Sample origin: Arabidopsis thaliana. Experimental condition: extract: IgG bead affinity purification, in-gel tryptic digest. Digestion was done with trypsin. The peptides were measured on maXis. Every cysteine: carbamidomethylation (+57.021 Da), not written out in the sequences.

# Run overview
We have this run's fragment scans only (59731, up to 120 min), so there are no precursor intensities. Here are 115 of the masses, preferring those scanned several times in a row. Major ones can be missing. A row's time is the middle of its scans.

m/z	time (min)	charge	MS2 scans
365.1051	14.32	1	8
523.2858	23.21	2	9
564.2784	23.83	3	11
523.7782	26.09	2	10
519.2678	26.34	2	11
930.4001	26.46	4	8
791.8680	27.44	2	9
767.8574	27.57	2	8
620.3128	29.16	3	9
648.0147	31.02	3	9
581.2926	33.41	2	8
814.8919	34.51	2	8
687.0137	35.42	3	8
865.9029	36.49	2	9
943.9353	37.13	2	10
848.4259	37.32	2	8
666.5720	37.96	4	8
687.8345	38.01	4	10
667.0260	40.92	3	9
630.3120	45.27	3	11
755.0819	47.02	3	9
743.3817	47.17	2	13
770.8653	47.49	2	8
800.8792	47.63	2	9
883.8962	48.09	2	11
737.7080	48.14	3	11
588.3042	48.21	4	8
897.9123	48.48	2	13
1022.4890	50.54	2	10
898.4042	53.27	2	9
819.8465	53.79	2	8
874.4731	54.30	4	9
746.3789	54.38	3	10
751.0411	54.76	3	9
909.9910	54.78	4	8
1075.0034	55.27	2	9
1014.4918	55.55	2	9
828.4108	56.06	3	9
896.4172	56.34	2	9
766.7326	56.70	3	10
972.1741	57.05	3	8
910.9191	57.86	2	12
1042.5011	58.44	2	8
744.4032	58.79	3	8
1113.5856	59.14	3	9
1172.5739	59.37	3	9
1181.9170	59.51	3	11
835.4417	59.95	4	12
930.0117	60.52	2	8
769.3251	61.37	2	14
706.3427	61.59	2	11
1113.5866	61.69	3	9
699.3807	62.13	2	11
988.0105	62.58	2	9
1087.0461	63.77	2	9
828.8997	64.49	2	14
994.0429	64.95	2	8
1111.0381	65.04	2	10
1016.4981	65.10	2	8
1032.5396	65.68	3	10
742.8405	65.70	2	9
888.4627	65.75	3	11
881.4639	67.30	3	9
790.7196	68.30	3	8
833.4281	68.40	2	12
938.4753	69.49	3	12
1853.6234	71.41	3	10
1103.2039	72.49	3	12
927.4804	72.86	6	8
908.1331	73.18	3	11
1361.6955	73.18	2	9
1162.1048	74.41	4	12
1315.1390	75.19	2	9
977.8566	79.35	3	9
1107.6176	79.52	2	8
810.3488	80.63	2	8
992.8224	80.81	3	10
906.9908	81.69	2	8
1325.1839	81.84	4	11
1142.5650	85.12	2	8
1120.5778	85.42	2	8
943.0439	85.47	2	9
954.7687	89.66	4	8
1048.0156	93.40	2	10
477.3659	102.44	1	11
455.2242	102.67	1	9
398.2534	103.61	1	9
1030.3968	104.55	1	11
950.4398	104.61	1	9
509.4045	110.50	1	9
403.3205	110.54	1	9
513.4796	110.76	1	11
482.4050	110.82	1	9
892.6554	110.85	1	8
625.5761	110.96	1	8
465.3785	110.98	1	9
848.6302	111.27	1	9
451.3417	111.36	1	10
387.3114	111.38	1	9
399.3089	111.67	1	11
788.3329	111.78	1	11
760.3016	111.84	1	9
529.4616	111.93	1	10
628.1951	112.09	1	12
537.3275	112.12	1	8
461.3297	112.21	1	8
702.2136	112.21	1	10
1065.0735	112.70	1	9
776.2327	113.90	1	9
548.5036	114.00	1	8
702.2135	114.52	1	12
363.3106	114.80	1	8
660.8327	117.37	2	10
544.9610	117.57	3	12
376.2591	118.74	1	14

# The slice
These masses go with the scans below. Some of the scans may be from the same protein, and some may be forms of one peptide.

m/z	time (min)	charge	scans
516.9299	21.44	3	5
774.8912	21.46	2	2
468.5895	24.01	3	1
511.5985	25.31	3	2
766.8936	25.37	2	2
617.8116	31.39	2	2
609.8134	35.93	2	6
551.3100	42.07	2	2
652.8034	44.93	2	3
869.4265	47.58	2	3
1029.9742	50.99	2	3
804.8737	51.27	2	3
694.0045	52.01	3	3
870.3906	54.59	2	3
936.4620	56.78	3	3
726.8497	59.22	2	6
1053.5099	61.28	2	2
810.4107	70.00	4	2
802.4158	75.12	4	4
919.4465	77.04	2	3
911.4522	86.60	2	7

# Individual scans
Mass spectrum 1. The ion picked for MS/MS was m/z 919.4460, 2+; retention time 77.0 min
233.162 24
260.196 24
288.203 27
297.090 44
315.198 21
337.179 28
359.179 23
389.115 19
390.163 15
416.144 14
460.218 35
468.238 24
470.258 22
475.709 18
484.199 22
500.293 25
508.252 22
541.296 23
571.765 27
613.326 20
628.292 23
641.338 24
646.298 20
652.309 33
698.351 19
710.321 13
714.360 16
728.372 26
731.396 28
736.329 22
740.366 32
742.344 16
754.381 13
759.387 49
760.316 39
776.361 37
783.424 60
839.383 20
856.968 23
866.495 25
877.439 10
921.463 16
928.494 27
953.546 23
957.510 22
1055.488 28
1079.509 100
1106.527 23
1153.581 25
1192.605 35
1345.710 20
First choice: VMQTWLPASTALLEM(+15.99)M (favoured) or VMQTWLPASTALLEMM(+15.99) (outside chance)
Source protein: Elongation factor 2 (LOS1, Q9ASR1), if the peptide is right
Interpreted peaks (top candidate):
| m/z | ion |
|---|---|
| 297.090 | y2 |
| 652.309 | y5 |
| 1079.509 | y10 |
| 1192.605 | y11 |
| 359.179 | b3 |
| 460.218 | b4 |
| 646.298 | b5 |
| 759.387 | b6 |
| 628.292 | b5-H2O |
| 731.396 | a6 |
| 541.296 | internal PASTAL |

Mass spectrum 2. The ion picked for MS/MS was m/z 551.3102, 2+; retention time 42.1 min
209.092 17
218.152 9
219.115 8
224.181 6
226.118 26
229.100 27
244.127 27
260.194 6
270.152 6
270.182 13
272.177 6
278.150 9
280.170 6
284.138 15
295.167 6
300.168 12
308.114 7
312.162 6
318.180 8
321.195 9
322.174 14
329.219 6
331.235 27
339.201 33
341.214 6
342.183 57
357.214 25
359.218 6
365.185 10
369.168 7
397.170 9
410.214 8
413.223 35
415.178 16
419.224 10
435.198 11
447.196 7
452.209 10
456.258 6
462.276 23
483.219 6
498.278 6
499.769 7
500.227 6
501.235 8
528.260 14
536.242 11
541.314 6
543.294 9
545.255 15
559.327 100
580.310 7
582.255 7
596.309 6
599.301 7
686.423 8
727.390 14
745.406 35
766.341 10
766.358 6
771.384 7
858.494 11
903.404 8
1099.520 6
First choice: DKLWPMLAK (secure)
Source protein: Elongation factor 2 (LOS1, Q9ASR1)
Interpreted peaks:
| m/z | ion |
|---|---|
| 218.152 | y2 |
| 331.235 | y3 |
| 462.276 | y4 |
| 559.327 | y5 |
| 280.170 | y5 2+ |
| 745.406 | y6 |
| 858.494 | y7 |
| 244.127 | b2 |
| 357.214 | b3 |
| 543.294 | b4 |
| 771.384 | b6 |
| 226.118 | b2-H2O |
| 339.201 | b3-H2O |
| 312.162 | b5-NH3 2+ |
| 329.219 | a3 |
| 229.100 | internal PM |
| 284.138 | internal WP |
| 342.183 | internal PML |
| 413.223 | internal PMLA |
| 415.178 | internal WPM |

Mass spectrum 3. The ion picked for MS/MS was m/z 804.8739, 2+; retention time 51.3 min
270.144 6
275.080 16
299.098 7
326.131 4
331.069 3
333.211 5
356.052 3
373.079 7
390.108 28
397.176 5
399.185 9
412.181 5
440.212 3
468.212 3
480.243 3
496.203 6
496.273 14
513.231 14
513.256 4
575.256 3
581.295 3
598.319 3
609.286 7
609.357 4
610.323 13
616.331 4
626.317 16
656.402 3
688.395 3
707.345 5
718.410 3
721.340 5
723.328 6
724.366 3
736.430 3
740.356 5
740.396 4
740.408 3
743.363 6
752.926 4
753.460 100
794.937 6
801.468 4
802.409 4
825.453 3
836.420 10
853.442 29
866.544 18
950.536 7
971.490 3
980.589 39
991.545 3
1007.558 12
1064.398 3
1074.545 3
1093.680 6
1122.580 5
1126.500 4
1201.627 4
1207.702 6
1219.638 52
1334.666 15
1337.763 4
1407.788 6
First choice: NCDPDGPLMLYVSK (secure)
Source protein: Elongation factor 2 (LOS1, Q9ASR1) (or a close relative)
Interpreted peaks:
| m/z | ion |
|---|---|
| 333.211 | y3 |
| 496.273 | y4 |
| 609.357 | y5 |
| 740.396 | y6 |
| 950.536 | y8 |
| 1007.558 | y9 |
| 1122.580 | y10 |
| 1219.638 | y11 |
| 610.323 | y11 2+ |
| 1334.666 | y12 |
| 275.080 | b2 |
| 390.108 | b3 |
| 1201.627 | y11-H2O |
| 373.079 | b3-NH3 |
| 480.243 | internal PDGPL |
Probably co-isolated: TPAENINLPPALLSR, 2+, precursor 803.45. Ions: b3 270.144, b4 399.185, b5 513.231, b6 626.317, y6 656.402, b7 740.356, y7 753.460, b8 853.442, y8 866.544, y9 980.589, y13 1407.788

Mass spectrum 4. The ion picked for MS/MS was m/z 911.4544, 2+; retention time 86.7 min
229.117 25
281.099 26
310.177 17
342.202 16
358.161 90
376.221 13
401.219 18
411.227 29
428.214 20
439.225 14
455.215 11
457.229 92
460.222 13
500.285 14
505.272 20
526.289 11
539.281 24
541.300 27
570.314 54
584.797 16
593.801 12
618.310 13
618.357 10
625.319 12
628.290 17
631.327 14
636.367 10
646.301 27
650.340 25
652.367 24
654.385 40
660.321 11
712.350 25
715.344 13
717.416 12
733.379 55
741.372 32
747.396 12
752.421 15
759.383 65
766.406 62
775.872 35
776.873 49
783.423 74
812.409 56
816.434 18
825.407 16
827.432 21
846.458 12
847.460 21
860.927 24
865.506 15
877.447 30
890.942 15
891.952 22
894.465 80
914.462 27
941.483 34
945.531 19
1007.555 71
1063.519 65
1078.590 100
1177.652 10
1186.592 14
First choice: VMQTWLPASTALLEMM (favoured)
Source protein: Elongation factor 2 (LOS1, Q9ASR1), if the peptide is right
Interpreted peaks:
| m/z | ion |
|---|---|
| 281.099 | y2 |
| 1063.519 | y10 |
| 460.222 | b4 |
| 646.301 | b5 |
| 759.383 | b6 |
| 1186.592 | b11 |
| 628.290 | b5-H2O |
| 741.372 | b6-H2O |
| 618.310 | a5 |

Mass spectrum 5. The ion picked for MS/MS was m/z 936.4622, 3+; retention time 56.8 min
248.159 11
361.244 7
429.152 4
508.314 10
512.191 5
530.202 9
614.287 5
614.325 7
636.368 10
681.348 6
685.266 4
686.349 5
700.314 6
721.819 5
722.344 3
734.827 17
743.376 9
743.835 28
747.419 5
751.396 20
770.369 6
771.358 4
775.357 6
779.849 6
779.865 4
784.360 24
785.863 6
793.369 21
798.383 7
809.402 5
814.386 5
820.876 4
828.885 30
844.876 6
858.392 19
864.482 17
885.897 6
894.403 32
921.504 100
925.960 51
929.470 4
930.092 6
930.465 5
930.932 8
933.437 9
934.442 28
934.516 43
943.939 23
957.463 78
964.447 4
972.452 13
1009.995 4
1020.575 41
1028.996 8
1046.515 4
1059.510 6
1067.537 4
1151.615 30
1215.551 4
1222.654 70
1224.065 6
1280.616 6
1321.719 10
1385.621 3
First choice: RQETVEDVPCGNTVAMVGLDQFITK (secure)
Source protein: Elongation factor 2 (LOS1, Q9ASR1)
Interpreted peaks:
| m/z | ion |
|---|---|
| 248.159 | y2 |
| 361.244 | y3 |
| 508.314 | y4 |
| 636.368 | y5 |
| 751.396 | y6 |
| 864.482 | y7 |
| 921.504 | y8 |
| 1020.575 | y9 |
| 1151.615 | y10 |
| 1222.654 | y11 |
| 1321.719 | y12 |
| 925.960 | y17 2+ |
| 614.325 | b5 |
| 743.376 | b6 |
| 858.392 | b7 |
| 957.463 | b8 |
| 1385.621 | b12 |
| 743.835 | b13 2+ |
| 793.369 | b14 2+ |
| 828.885 | b15 2+ |
| 894.403 | b16 2+ |
| 943.939 | b17 2+ |
| 972.452 | b18 2+ |
| 1028.996 | b19 2+ |
| 1224.065 | b22 2+ |
| 1280.616 | b23 2+ |
| 734.827 | b13-H2O 2+ |
| 784.360 | b14-H2O 2+ |
| 885.897 | b16-NH3 2+ |
| 1215.551 | b22-NH3 2+ |
| 929.470 | a8 |
| 930.465 | parent-H2O 3+ |
| 429.152 | internal PCGN |
| 530.202 | internal PCGNT |

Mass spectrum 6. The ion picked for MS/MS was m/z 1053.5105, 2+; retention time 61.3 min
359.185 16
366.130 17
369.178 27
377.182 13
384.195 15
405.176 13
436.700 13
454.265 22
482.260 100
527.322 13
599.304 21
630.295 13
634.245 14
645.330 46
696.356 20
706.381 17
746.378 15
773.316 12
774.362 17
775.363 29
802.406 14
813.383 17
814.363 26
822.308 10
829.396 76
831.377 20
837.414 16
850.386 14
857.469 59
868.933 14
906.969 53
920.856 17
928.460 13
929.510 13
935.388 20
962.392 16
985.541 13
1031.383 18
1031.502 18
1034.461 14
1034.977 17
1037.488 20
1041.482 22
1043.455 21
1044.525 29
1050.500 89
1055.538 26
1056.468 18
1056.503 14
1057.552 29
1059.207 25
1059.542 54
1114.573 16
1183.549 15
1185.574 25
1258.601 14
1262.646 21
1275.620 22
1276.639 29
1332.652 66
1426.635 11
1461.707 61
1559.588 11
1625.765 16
First choice: (+26.02)-VENLYEGPLDDQYANAIR (uncertain)
Source protein: Elongation factor 2 (LOS1, Q9ASR1), if the peptide is right
Interpreted peaks:
| m/z | ion |
|---|---|
| 1275.620 | y11 |
| 1332.652 | y12 |
| 1461.707 | y13 |
| 369.178 | b3 |
| 482.260 | b4 |
| 645.330 | b5 |
| 774.362 | b6 |
| 831.377 | b7 |
| 928.460 | b8 |
| 1258.601 | y11-NH3 |
| 813.383 | b7-H2O |
| 814.363 | b7-NH3 |
| 454.265 | a4 |
| 1044.525 | parent-H2O 2+ |

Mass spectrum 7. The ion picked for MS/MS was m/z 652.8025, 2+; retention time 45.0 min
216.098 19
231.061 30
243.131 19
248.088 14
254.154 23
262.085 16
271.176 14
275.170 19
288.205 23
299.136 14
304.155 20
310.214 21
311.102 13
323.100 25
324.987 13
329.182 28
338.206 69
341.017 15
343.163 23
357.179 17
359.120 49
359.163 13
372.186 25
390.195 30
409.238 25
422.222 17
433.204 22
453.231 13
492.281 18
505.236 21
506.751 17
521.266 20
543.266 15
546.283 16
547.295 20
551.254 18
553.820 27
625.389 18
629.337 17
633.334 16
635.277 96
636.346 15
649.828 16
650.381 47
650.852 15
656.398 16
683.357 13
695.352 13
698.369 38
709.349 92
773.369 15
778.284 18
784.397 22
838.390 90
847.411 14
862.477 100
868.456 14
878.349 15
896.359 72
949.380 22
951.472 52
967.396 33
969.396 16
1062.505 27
First choice: (-17.03)-QIIATCMNDQK (secure)
Source protein: Elongation factor 2 (LOS1, Q9ASR1)
Interpreted peaks:
| m/z | ion |
|---|---|
| 275.170 | y2 |
| 390.195 | y3 |
| 635.277 | y5 |
| 896.359 | y7 |
| 967.396 | y8 |
| 338.206 | b3 |
| 409.238 | b4 |
| 372.186 | y3-H2O |
| 778.284 | y6-NH3 |
| 878.349 | y7-H2O |
| 949.380 | y8-H2O |
| 492.281 | b5-H2O |
| 310.214 | a3 |

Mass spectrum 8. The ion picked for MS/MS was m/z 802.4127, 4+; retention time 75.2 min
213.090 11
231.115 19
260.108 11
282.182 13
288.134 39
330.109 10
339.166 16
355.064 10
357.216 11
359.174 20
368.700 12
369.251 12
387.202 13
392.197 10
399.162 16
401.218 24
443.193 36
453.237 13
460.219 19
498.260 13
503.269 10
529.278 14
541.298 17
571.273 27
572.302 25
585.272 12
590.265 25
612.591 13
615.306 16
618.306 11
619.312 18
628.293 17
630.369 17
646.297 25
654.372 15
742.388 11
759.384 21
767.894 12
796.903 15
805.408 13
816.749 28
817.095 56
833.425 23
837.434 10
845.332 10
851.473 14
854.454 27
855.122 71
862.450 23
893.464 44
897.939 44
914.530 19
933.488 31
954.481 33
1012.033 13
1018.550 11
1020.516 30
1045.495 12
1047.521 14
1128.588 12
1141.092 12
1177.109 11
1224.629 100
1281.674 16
First choice: VMQTWLPASTALLEMMIFHLPSPHTAQR (probable)
Source protein: Elongation factor 2 (LOS1, Q9ASR1)
Interpreted peaks:
| m/z | ion |
|---|---|
| 893.464 | y8 |
| 572.302 | y10 2+ |
| 767.894 | y13 2+ |
| 833.425 | y14 2+ |
| 897.939 | y15 2+ |
| 954.481 | y16 2+ |
| 1224.629 | y22 2+ |
| 816.749 | y22 3+ |
| 854.454 | y23 3+ |
| 231.115 | b2 |
| 359.174 | b3 |
| 460.219 | b4 |
| 646.297 | b5 |
| 759.384 | b6 |
| 443.193 | b4-NH3 |
| 628.293 | b5-H2O |
| 1281.674 | b12-H2O |
| 618.306 | a5 |
| 282.182 | internal LPA |
| 392.197 | internal MIF |
| 401.218 | internal TWL |
| 529.278 | internal QTWL |
| 541.298 | internal PASTAL |

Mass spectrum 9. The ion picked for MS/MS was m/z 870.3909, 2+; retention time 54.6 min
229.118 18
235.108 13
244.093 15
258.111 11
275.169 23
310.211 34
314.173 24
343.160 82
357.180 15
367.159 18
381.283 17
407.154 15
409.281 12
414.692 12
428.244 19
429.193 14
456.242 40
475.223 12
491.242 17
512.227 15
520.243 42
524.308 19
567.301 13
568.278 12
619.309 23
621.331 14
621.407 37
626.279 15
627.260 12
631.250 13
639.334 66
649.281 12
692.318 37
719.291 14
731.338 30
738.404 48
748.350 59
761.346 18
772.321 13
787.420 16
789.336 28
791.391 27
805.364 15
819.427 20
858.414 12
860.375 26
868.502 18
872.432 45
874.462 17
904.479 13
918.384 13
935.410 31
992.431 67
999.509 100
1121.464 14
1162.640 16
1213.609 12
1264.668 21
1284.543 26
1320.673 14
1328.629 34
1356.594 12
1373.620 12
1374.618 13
First choice: VENLYEGPLDDQYAN (secure)
Source protein: Elongation factor 2 (LOS1, Q9ASR1)
Interpreted peaks:
| m/z | ion |
|---|---|
| 367.159 | y3 |
| 935.410 | y8 |
| 992.431 | y9 |
| 1121.464 | y10 |
| 1284.543 | y11 |
| 229.118 | b2 |
| 343.160 | b3 |
| 456.242 | b4 |
| 619.309 | b5 |
| 748.350 | b6 |
| 805.364 | b7 |
| 1373.620 | b12 |
| 918.384 | y8-NH3 |
| 1356.594 | b12-NH3 |
| 407.154 | internal DQY |
| 520.243 | internal ENLY |
| 1374.618 | b12 isotope |

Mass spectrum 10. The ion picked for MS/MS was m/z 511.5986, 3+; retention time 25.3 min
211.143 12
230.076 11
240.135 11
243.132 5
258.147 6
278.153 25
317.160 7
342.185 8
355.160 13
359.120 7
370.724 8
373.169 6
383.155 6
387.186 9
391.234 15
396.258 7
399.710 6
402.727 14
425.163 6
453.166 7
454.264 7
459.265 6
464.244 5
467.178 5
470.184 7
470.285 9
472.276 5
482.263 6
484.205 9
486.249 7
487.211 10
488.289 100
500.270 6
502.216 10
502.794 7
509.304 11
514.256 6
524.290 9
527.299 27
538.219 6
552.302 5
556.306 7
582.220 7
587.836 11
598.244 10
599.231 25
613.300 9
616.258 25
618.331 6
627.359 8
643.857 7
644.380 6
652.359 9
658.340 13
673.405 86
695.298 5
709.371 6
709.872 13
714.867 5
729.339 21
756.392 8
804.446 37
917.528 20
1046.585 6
First choice: NDEKELMGKPLMK (secure)
Source protein: Elongation factor 2 (LOS1, Q9ASR1)
Interpreted peaks:
| m/z | ion |
|---|---|
| 278.153 | y2 |
| 391.234 | y3 |
| 488.289 | y4 |
| 673.405 | y6 |
| 804.446 | y7 |
| 402.727 | y7 2+ |
| 917.528 | y8 |
| 459.265 | y8 2+ |
| 1046.585 | y9 |
| 587.836 | y10 2+ |
| 652.359 | y11 2+ |
| 709.872 | y12 2+ |
| 230.076 | b2 |
| 359.120 | b3 |
| 487.211 | b4 |
| 616.258 | b5 |
| 729.339 | b6 |
| 470.184 | b4-NH3 |
| 598.244 | b5-H2O |
| 599.231 | b5-NH3 |
| 211.143 | internal PL |
| 240.135 | internal EK-H2O |
| 243.132 | internal EL |
| 258.147 | internal EK |
| 342.185 | internal PLM |
| 355.160 | internal DEK-H2O |
| 373.169 | internal DEK |
| 387.186 | internal EKE |
| 396.258 | internal GKPL |
| 500.270 | internal EKEL |
| 502.216 | internal DEKE |

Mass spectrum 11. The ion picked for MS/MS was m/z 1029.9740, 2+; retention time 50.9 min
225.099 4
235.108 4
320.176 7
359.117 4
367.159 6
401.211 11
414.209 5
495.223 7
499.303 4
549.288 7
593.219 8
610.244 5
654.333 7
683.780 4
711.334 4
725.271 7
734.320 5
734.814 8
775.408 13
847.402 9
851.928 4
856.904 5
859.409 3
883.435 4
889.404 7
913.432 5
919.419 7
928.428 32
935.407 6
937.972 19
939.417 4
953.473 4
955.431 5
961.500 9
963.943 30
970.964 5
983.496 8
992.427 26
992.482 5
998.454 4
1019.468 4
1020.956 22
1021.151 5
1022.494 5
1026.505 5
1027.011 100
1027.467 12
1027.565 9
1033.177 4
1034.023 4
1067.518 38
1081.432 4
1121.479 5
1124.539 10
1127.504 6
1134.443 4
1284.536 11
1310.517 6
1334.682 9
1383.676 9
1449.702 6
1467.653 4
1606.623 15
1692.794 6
Compared with scan 9, this peptide measures about 319.17 Da heavier. Recurring here: scan 9's y3, y8, y9, y10 and y11. Moved by the same mass: that scan's b4 to 775.408 (b6 here), b6 to 1067.518 (b8 here), b7 to 1124.539 (b9 here), b12 to 1692.794 (b14 here).
First choice: YRVENLYEGPLDDQYAN (secure)
Source protein: Elongation factor 2 (LOS1, Q9ASR1)
Interpreted peaks:
| m/z | ion |
|---|---|
| 367.159 | y3 |
| 495.223 | y4 |
| 610.244 | y5 |
| 725.271 | y6 |
| 935.407 | y8 |
| 992.427 | y9 |
| 1121.479 | y10 |
| 1284.536 | y11 |
| 320.176 | b2 |
| 775.408 | b6 |
| 1067.518 | b8 |
| 1124.539 | b9 |
| 1334.682 | b11 |
| 1449.702 | b12 |
| 1692.794 | b14 |
| 928.428 | b15 2+ |
| 963.943 | b16 2+ |
| 593.219 | y5-NH3 |
| 919.419 | b15-H2O 2+ |
| 955.431 | b16-NH3 2+ |
| 1020.956 | parent-H2O 2+ |
| 235.108 | internal YA |
| 359.117 | internal DDQ |

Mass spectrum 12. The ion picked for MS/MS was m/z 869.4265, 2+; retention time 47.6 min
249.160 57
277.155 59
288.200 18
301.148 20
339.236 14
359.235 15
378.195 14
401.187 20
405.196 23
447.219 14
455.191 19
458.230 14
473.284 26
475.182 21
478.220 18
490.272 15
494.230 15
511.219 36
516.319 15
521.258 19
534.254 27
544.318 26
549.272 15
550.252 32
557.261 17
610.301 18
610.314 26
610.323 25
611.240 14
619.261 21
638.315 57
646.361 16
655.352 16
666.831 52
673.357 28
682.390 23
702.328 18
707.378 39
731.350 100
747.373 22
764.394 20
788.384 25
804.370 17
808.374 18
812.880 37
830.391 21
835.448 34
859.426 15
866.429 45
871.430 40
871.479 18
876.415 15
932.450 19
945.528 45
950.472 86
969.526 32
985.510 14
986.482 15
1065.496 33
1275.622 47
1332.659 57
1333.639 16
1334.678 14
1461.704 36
First choice: LYEGPLDDQYANAIR (secure)
Source protein: Elongation factor 2 (LOS1, Q9ASR1)
Interpreted peaks:
| m/z | ion |
|---|---|
| 288.200 | y2 |
| 359.235 | y3 |
| 473.284 | y4 |
| 544.318 | y5 |
| 707.378 | y6 |
| 835.448 | y7 |
| 950.472 | y8 |
| 1065.496 | y9 |
| 1275.622 | y11 |
| 638.315 | y11 2+ |
| 1332.659 | y12 |
| 666.831 | y12 2+ |
| 1461.704 | y13 |
| 731.350 | y13 2+ |
| 812.880 | y14 2+ |
| 277.155 | b2 |
| 673.357 | b6 |
| 788.384 | b7 |
| 932.450 | y8-H2O |
| 804.370 | y14-NH3 2+ |
| 655.352 | b6-H2O |
| 249.160 | a2 |
| 378.195 | a3 |

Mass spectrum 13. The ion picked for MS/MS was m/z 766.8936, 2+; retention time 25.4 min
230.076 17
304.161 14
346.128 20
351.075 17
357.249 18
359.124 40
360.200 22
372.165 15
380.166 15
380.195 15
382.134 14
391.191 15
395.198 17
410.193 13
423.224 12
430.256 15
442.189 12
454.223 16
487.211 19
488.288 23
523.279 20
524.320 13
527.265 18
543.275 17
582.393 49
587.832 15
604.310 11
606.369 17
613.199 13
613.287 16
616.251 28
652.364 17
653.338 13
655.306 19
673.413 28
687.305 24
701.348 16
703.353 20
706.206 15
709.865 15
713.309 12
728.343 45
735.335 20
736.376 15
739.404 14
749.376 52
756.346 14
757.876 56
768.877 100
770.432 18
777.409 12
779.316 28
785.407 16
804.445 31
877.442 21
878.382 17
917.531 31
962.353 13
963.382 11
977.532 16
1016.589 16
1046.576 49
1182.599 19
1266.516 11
Same neutral mass as scan 10, at another charge and at about the same time. Recurring here: scan 10's y4, y6, y7, y8, y9, y10 2+, y11 2+ and y12 2+.
First choice: NDEKELMGKPLMK (secure)
Source protein: Elongation factor 2 (LOS1, Q9ASR1)
Interpreted peaks:
| m/z | ion |
|---|---|
| 488.288 | y4 |
| 673.413 | y6 |
| 804.445 | y7 |
| 917.531 | y8 |
| 1046.576 | y9 |
| 587.832 | y10 2+ |
| 652.364 | y11 2+ |
| 709.865 | y12 2+ |
| 230.076 | b2 |
| 359.124 | b3 |
| 487.211 | b4 |
| 616.251 | b5 |
| 701.348 | y12-NH3 2+ |
| 757.876 | parent-H2O 2+ |

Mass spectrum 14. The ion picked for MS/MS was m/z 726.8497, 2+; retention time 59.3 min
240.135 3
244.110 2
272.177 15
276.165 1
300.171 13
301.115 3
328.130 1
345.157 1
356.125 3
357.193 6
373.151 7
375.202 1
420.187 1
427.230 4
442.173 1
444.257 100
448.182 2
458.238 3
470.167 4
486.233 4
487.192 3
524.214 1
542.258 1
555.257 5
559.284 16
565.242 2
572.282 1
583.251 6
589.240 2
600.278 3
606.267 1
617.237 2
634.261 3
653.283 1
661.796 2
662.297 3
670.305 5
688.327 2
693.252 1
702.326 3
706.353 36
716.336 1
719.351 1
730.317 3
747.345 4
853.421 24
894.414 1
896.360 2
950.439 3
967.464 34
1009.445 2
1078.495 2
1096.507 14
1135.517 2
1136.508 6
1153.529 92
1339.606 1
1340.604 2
First choice: LWGENFFDPATR (secure)
Source protein: Elongation factor 2 (LOS1, Q9ASR1)
Interpreted peaks:
| m/z | ion |
|---|---|
| 276.165 | y2 |
| 444.257 | y4 |
| 559.284 | y5 |
| 706.353 | y6 |
| 853.421 | y7 |
| 967.464 | y8 |
| 1096.507 | y9 |
| 1153.529 | y10 |
| 1339.606 | y11 |
| 670.305 | y11 2+ |
| 300.171 | b2 |
| 357.193 | b3 |
| 486.233 | b4 |
| 600.278 | b5 |
| 747.345 | b6 |
| 894.414 | b7 |
| 1009.445 | b8 |
| 427.230 | y4-NH3 |
| 542.258 | y5-NH3 |
| 950.439 | y8-NH3 |
| 1078.495 | y9-H2O |
| 1135.517 | y10-H2O |
| 1136.508 | y10-NH3 |
| 661.796 | y11-NH3 2+ |
| 583.251 | b5-NH3 |
| 730.317 | b6-NH3 |
| 272.177 | a2 |
| 458.238 | a4 |
| 572.282 | a5 |
| 719.351 | a6 |
| 244.110 | internal WG |
| 301.115 | internal GEN |
| 373.151 | internal WGE |
| 448.182 | internal GENF |
| 487.192 | internal WGEN |
| 524.214 | internal NFFD |
| 1340.604 | y11 isotope |

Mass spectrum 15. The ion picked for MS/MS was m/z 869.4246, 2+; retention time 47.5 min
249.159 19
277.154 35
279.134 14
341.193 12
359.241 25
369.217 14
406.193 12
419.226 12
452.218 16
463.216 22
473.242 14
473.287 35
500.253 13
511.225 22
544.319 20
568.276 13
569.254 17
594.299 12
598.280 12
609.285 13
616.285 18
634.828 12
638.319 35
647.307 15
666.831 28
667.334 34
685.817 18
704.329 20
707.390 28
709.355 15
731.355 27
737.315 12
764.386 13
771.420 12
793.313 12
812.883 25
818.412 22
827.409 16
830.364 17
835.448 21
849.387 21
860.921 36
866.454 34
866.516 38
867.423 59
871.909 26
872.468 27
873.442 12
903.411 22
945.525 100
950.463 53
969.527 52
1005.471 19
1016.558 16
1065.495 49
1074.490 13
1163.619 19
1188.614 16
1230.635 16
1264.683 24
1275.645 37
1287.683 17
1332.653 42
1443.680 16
Same precursor as scan 12 and at about the same time. Recurring here: scan 12's y8, y9, y11, y11 2+, y12, y12 2+, y13 2+ and y14 2+.
First choice: LYEGPLDDQYANAIR (secure)
Source protein: Elongation factor 2 (LOS1, Q9ASR1)
Interpreted peaks:
| m/z | ion |
|---|---|
| 359.241 | y3 |
| 473.287 | y4 |
| 544.319 | y5 |
| 707.390 | y6 |
| 835.448 | y7 |
| 950.463 | y8 |
| 1065.495 | y9 |
| 1275.645 | y11 |
| 638.319 | y11 2+ |
| 1332.653 | y12 |
| 666.831 | y12 2+ |
| 731.355 | y13 2+ |
| 812.883 | y14 2+ |
| 277.154 | b2 |
| 406.193 | b3 |
| 463.216 | b4 |
| 903.411 | b8 |
| 818.412 | y7-NH3 |
| 1443.680 | y13-H2O |
| 249.159 | a2 |
| 860.921 | parent-NH3 2+ |
| 569.254 | internal PLDDQ |
| 667.334 | y12 2+ isotope |

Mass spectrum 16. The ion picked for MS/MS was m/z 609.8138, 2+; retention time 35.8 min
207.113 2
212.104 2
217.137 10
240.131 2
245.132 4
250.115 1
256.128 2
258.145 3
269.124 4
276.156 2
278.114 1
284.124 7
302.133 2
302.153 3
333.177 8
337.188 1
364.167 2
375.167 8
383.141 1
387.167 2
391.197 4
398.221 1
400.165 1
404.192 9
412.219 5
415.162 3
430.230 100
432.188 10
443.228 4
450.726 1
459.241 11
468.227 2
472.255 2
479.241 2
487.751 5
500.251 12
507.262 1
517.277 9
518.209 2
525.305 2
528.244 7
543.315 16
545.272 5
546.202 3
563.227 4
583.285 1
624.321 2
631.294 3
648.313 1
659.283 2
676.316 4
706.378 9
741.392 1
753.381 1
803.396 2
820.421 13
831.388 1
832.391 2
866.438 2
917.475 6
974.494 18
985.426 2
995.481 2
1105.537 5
First choice: IMGPNYIPGEK (secure)
Source protein: Elongation factor 2 (LOS1, Q9ASR1)
Interpreted peaks:
| m/z | ion |
|---|---|
| 276.156 | y2 |
| 333.177 | y3 |
| 430.230 | y4 |
| 543.315 | y5 |
| 706.378 | y6 |
| 820.421 | y7 |
| 917.475 | y8 |
| 459.241 | y8 2+ |
| 974.494 | y9 |
| 487.751 | y9 2+ |
| 1105.537 | y10 |
| 245.132 | b2 |
| 302.153 | b3 |
| 676.316 | b6 |
| 258.145 | y2-H2O |
| 412.219 | y4-H2O |
| 525.305 | y5-H2O |
| 803.396 | y7-NH3 |
| 450.726 | y8-NH3 2+ |
| 479.241 | y9-NH3 2+ |
| 659.283 | b6-NH3 |
| 217.137 | a2 |
| 212.104 | internal PN |
| 269.124 | internal GPN |
| 278.114 | internal NY |
| 284.124 | internal PGE |
| 375.167 | internal PNY |
| 391.197 | internal NYI |
| 400.165 | internal MGPN |
| 432.188 | internal GPNY |

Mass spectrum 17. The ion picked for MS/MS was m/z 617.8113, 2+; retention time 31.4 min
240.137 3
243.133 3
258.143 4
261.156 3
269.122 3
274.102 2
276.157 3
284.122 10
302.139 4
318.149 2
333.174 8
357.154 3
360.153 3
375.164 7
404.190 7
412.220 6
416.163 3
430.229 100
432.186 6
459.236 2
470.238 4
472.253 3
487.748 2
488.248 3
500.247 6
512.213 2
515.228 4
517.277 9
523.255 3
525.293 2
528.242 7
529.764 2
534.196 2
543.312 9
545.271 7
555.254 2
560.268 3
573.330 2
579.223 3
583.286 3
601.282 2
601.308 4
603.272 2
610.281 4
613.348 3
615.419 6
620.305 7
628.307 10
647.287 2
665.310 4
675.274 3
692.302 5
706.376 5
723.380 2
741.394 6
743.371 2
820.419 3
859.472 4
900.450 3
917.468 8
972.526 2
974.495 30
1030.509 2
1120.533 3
Relative to scan 16, the neutral mass is about 15.99 Da heavier. Recurring here: scan 16's y4, y5, y6, y7, y8, y8 2+, y9 and y9 2+. Moved by the same mass: that scan's b3 to 318.149, b6 to 692.302.
First choice: IM(+15.99)GPNYIPGEK (secure)
Source protein: Elongation factor 2 (LOS1, Q9ASR1)
Interpreted peaks:
| m/z | ion |
|---|---|
| 276.157 | y2 |
| 333.174 | y3 |
| 430.229 | y4 |
| 543.312 | y5 |
| 706.376 | y6 |
| 820.419 | y7 |
| 917.468 | y8 |
| 459.236 | y8 2+ |
| 974.495 | y9 |
| 487.748 | y9 2+ |
| 318.149 | b3 |
| 692.302 | b6 |
| 258.143 | y2-H2O |
| 412.220 | y4-H2O |
| 525.293 | y5-H2O |
| 900.450 | y8-NH3 |
| 512.213 | b5-NH3 |
| 628.307 | b6-CH4SO |
| 675.274 | b6-NH3 |
| 741.394 | b7-CH4SO |
| 269.122 | internal GPN |
| 284.122 | internal PGE |
| 375.164 | internal PNY |
| 432.186 | internal GPNY |
| 488.248 | internal PNYI |

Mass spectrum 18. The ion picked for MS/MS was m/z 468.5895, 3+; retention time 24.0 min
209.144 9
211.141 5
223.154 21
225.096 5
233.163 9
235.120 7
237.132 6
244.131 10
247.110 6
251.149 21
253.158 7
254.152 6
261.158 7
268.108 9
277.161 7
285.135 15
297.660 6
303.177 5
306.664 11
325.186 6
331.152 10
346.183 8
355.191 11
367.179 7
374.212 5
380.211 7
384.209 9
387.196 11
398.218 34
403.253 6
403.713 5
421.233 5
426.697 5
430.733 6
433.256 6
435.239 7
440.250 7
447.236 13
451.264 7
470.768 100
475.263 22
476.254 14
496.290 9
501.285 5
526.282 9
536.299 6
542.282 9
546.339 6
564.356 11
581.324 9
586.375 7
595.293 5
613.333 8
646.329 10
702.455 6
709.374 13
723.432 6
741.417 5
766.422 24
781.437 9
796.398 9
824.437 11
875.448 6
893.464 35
First choice: IFHLPSPHTAQR (secure)
Source protein: Elongation factor 2 (LOS1, Q9ASR1)
Interpreted peaks:
| m/z | ion |
|---|---|
| 303.177 | y2 |
| 374.212 | y3 |
| 475.263 | y4 |
| 306.664 | y5 2+ |
| 709.374 | y6 |
| 355.191 | y6 2+ |
| 796.398 | y7 |
| 893.464 | y8 |
| 447.236 | y8 2+ |
| 261.158 | b2 |
| 398.218 | b3 |
| 595.293 | y5-NH3 |
| 297.660 | y5-H2O 2+ |
| 346.183 | y6-H2O 2+ |
| 875.448 | y8-H2O |
| 380.211 | b3-H2O |
| 233.163 | a2 |
| 435.239 | internal HLPS |

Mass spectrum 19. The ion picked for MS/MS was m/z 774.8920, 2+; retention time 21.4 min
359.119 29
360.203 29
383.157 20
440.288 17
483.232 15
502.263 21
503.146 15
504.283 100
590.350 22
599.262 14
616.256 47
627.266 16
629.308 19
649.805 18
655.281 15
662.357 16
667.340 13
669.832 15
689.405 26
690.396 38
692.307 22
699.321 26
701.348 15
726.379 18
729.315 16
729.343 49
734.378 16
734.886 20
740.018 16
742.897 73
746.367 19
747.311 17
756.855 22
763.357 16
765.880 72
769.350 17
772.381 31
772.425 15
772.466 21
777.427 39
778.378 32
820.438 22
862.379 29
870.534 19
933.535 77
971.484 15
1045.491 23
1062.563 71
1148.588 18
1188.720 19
Relative to scan 10, this peptide measures about 16.00 Da heavier. Recurring here: scan 10's b3, b5 and b6. Shifted by that mass: scan 10's y4 to 504.283, y6 to 689.405, y7 to 820.438, y8 to 933.535, y9 to 1062.563.
First choice: NDEKELMGKPLM(+15.99)K (secure)
Source protein: Elongation factor 2 (LOS1, Q9ASR1)
Interpreted peaks:
| m/z | ion |
|---|---|
| 504.283 | y4 |
| 689.405 | y6 |
| 820.438 | y7 |
| 933.535 | y8 |
| 1062.563 | y9 |
| 359.119 | b3 |
| 616.256 | b5 |
| 729.343 | b6 |
| 1045.491 | b9 |
| 440.288 | y4-CH4SO |
| 701.348 | a6 |
| 765.880 | parent-H2O 2+ |

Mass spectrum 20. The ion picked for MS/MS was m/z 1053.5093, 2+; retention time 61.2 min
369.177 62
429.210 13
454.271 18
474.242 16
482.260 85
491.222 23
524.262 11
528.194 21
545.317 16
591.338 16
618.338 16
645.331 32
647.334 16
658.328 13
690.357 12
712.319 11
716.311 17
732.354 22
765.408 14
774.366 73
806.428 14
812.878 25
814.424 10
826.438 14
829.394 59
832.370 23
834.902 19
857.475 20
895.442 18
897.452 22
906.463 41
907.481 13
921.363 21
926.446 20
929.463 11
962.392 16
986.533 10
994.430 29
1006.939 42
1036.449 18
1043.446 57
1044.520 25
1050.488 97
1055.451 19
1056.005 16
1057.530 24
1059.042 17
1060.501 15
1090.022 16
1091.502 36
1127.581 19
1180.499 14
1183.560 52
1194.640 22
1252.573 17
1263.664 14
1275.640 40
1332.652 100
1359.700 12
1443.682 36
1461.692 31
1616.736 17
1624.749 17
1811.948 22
First choice: (+26.02)-VENLYEGPLDDQYANAIR (uncertain)
Source protein: Elongation factor 2 (LOS1, Q9ASR1), if the peptide is right
Interpreted peaks:
| m/z | ion |
|---|---|
| 1275.640 | y11 |
| 1332.652 | y12 |
| 1461.692 | y13 |
| 1624.749 | y14 |
| 812.878 | y14 2+ |
| 926.446 | y16 2+ |
| 369.177 | b3 |
| 482.260 | b4 |
| 645.331 | b5 |
| 774.366 | b6 |
| 690.357 | y6-NH3 |
| 1443.682 | y13-H2O |

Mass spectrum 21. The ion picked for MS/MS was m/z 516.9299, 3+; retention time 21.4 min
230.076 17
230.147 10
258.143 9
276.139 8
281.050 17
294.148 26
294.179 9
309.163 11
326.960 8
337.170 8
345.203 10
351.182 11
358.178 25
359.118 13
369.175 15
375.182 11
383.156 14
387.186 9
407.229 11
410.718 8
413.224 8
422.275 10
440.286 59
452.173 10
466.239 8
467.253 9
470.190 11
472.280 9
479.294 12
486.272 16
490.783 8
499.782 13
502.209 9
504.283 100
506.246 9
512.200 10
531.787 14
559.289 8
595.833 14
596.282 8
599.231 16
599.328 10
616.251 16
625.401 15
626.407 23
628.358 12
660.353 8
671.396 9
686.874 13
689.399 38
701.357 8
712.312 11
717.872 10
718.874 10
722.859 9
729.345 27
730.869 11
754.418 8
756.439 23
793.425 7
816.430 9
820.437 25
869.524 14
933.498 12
Same neutral mass as scan 19, at another charge and at about the same time. Shared peaks include scan 19's b3, b5, b6, y4, y6 and y7.
First choice: NDEKELMGKPLM(+15.99)K (secure)
Source protein: Elongation factor 2 (LOS1, Q9ASR1)
Interpreted peaks:
| m/z | ion |
|---|---|
| 294.148 | y2 |
| 407.229 | y3 |
| 504.283 | y4 |
| 689.399 | y6 |
| 345.203 | y6 2+ |
| 820.437 | y7 |
| 410.718 | y7 2+ |
| 531.787 | y9 2+ |
| 595.833 | y10 2+ |
| 660.353 | y11 2+ |
| 717.872 | y12 2+ |
| 230.076 | b2 |
| 359.118 | b3 |
| 616.251 | b5 |
| 729.345 | b6 |
| 230.147 | y2-CH4SO |
| 276.139 | y2-H2O |
| 440.286 | y4-CH4SO |
| 486.272 | y4-H2O |
| 625.401 | y6-CH4SO |
| 756.439 | y7-CH4SO |
| 869.524 | y8-CH4SO |
| 628.358 | y11-CH4SO 2+ |
| 470.190 | b4-NH3 |
| 599.231 | b5-NH3 |
| 712.312 | b6-NH3 |
| 358.178 | internal PLM(+15.99) |
| 369.175 | internal EKE-H2O |
| 387.186 | internal EKE |
| 502.209 | internal DEKE |

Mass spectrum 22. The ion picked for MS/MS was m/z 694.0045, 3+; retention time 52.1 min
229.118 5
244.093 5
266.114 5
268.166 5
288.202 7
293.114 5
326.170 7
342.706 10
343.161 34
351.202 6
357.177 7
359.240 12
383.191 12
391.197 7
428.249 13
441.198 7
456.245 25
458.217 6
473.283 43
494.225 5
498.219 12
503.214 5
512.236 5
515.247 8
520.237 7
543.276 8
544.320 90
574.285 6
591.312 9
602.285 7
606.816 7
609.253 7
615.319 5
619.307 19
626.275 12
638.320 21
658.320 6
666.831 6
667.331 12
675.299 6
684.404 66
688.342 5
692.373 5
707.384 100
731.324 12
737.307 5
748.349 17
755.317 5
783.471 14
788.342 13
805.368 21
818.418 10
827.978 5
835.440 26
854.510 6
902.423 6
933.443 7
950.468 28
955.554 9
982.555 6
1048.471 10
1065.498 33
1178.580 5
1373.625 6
Compared with scan 9, the neutral mass is about 340.22 Da heavier. Shared peaks include scan 9's b2, b3, b4, b5, b6, b7 and b12. Shifted by that mass: that scan's y3 to 707.384 (y6 here).
First choice: VENLYEGPLDDQYANAIR (secure)
Source protein: Elongation factor 2 (LOS1, Q9ASR1)
Interpreted peaks:
| m/z | ion |
|---|---|
| 288.202 | y2 |
| 359.240 | y3 |
| 473.283 | y4 |
| 544.320 | y5 |
| 707.384 | y6 |
| 835.440 | y7 |
| 950.468 | y8 |
| 1065.498 | y9 |
| 1178.580 | y10 |
| 638.320 | y11 2+ |
| 666.831 | y12 2+ |
| 229.118 | b2 |
| 343.161 | b3 |
| 456.245 | b4 |
| 619.307 | b5 |
| 748.349 | b6 |
| 805.368 | b7 |
| 902.423 | b8 |
| 1373.625 | b12 |
| 818.418 | y7-NH3 |
| 933.443 | y8-NH3 |
| 1048.471 | y9-NH3 |
| 658.320 | y12-NH3 2+ |
| 602.285 | b5-NH3 |
| 731.324 | b6-NH3 |
| 788.342 | b7-NH3 |
| 428.249 | a4 |
| 591.312 | a5 |
| 244.093 | internal EN |
| 268.166 | internal GPL |
| 293.114 | internal YE |
| 326.170 | internal PLD |
| 357.177 | internal ENL |
| 383.191 | internal GPLD |
| 391.197 | internal NLY |
| 441.198 | internal PLDD |
| 520.237 | internal ENLY |

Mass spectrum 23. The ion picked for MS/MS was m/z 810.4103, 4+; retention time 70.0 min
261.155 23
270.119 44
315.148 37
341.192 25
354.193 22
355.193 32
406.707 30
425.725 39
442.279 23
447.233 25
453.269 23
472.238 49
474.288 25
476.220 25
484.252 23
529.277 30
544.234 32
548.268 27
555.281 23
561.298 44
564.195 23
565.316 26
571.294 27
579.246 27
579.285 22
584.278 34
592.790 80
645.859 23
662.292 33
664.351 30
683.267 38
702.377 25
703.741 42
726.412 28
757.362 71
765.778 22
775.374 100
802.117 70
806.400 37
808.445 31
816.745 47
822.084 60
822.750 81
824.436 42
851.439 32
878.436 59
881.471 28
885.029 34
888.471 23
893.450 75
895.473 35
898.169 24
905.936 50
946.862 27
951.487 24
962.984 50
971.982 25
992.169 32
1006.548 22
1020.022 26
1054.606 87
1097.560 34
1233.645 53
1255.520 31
First choice: VM(+15.99)QTWLPASTALLEMM(+15.99)IFHLPSPHTAQR (uncertain) or VM(+15.99)QTWLPASTALLEM(+15.99)MIFHLPSPHTAQR (uncertain)
Source protein: Elongation factor 2 (LOS1, Q9ASR1)
Interpreted peaks (top candidate):
| m/z | ion |
|---|---|
| 355.193 | y6 2+ |
| 893.450 | y8 |
| 447.233 | y8 2+ |
| 1006.548 | y9 |
| 702.377 | y12 2+ |
| 905.936 | y15 2+ |
| 822.084 | y22 3+ |
| 476.220 | b4 |
| 662.292 | b5 |
| 775.374 | b6 |
| 757.362 | b6-H2O |
| 529.277 | internal QTWL |

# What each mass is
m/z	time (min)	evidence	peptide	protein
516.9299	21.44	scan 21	NDEKELMGKPLM(+15.99)K	LOS1
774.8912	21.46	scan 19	NDEKELMGKPLM(+15.99)K	LOS1
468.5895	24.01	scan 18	IFHLPSPHTAQR	LOS1
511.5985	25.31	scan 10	NDEKELMGKPLMK	LOS1
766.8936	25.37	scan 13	NDEKELMGKPLMK	LOS1
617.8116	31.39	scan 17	IM(+15.99)GPNYIPGEK	LOS1
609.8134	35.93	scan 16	IMGPNYIPGEK	LOS1
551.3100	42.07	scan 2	DKLWPMLAK	LOS1
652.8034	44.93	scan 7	(-17.03)-QIIATCMNDQK	LOS1
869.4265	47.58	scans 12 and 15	LYEGPLDDQYANAIR	LOS1
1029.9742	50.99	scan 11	YRVENLYEGPLDDQYAN	LOS1
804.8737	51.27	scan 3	NCDPDGPLMLYVSK	LOS1 (or a close relative)
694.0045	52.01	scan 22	VENLYEGPLDDQYANAIR	LOS1
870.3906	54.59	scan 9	VENLYEGPLDDQYAN	LOS1
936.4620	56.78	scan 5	RQETVEDVPCGNTVAMVGLDQFITK	LOS1
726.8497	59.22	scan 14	LWGENFFDPATR	LOS1
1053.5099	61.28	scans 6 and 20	(+26.02)-VENLYEGPLDDQYANAIR (only a guess)	LOS1, if the peptide is right
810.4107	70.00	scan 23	VM(+15.99)QTWLPASTALLEMM(+15.99)IFHLPSPHTAQR (site uncertain)	LOS1
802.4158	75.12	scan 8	VMQTWLPASTALLEMMIFHLPSPHTAQR	LOS1
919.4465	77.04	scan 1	VMQTWLPASTALLEM(+15.99)M (uncertain)	LOS1, if the peptide is right
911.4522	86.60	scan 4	VMQTWLPASTALLEMM (uncertain)	LOS1, if the peptide is right

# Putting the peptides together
- Scans 2, 3, 5, 7, 8, 9, 10, 11, 12, 13, 14, 15, 16, 17, 18, 19, 21, 22 and 23: 13 peptides of Elongation factor 2 (LOS1, Q9ASR1). These scans cover residues 244-255, 281-300, 307-319, 321-382, 411-421 and 439-463 of its 843 residues. 1 of the peptides could also come from a close relative. Scans 1, 4, 6 and 20 may belong here too.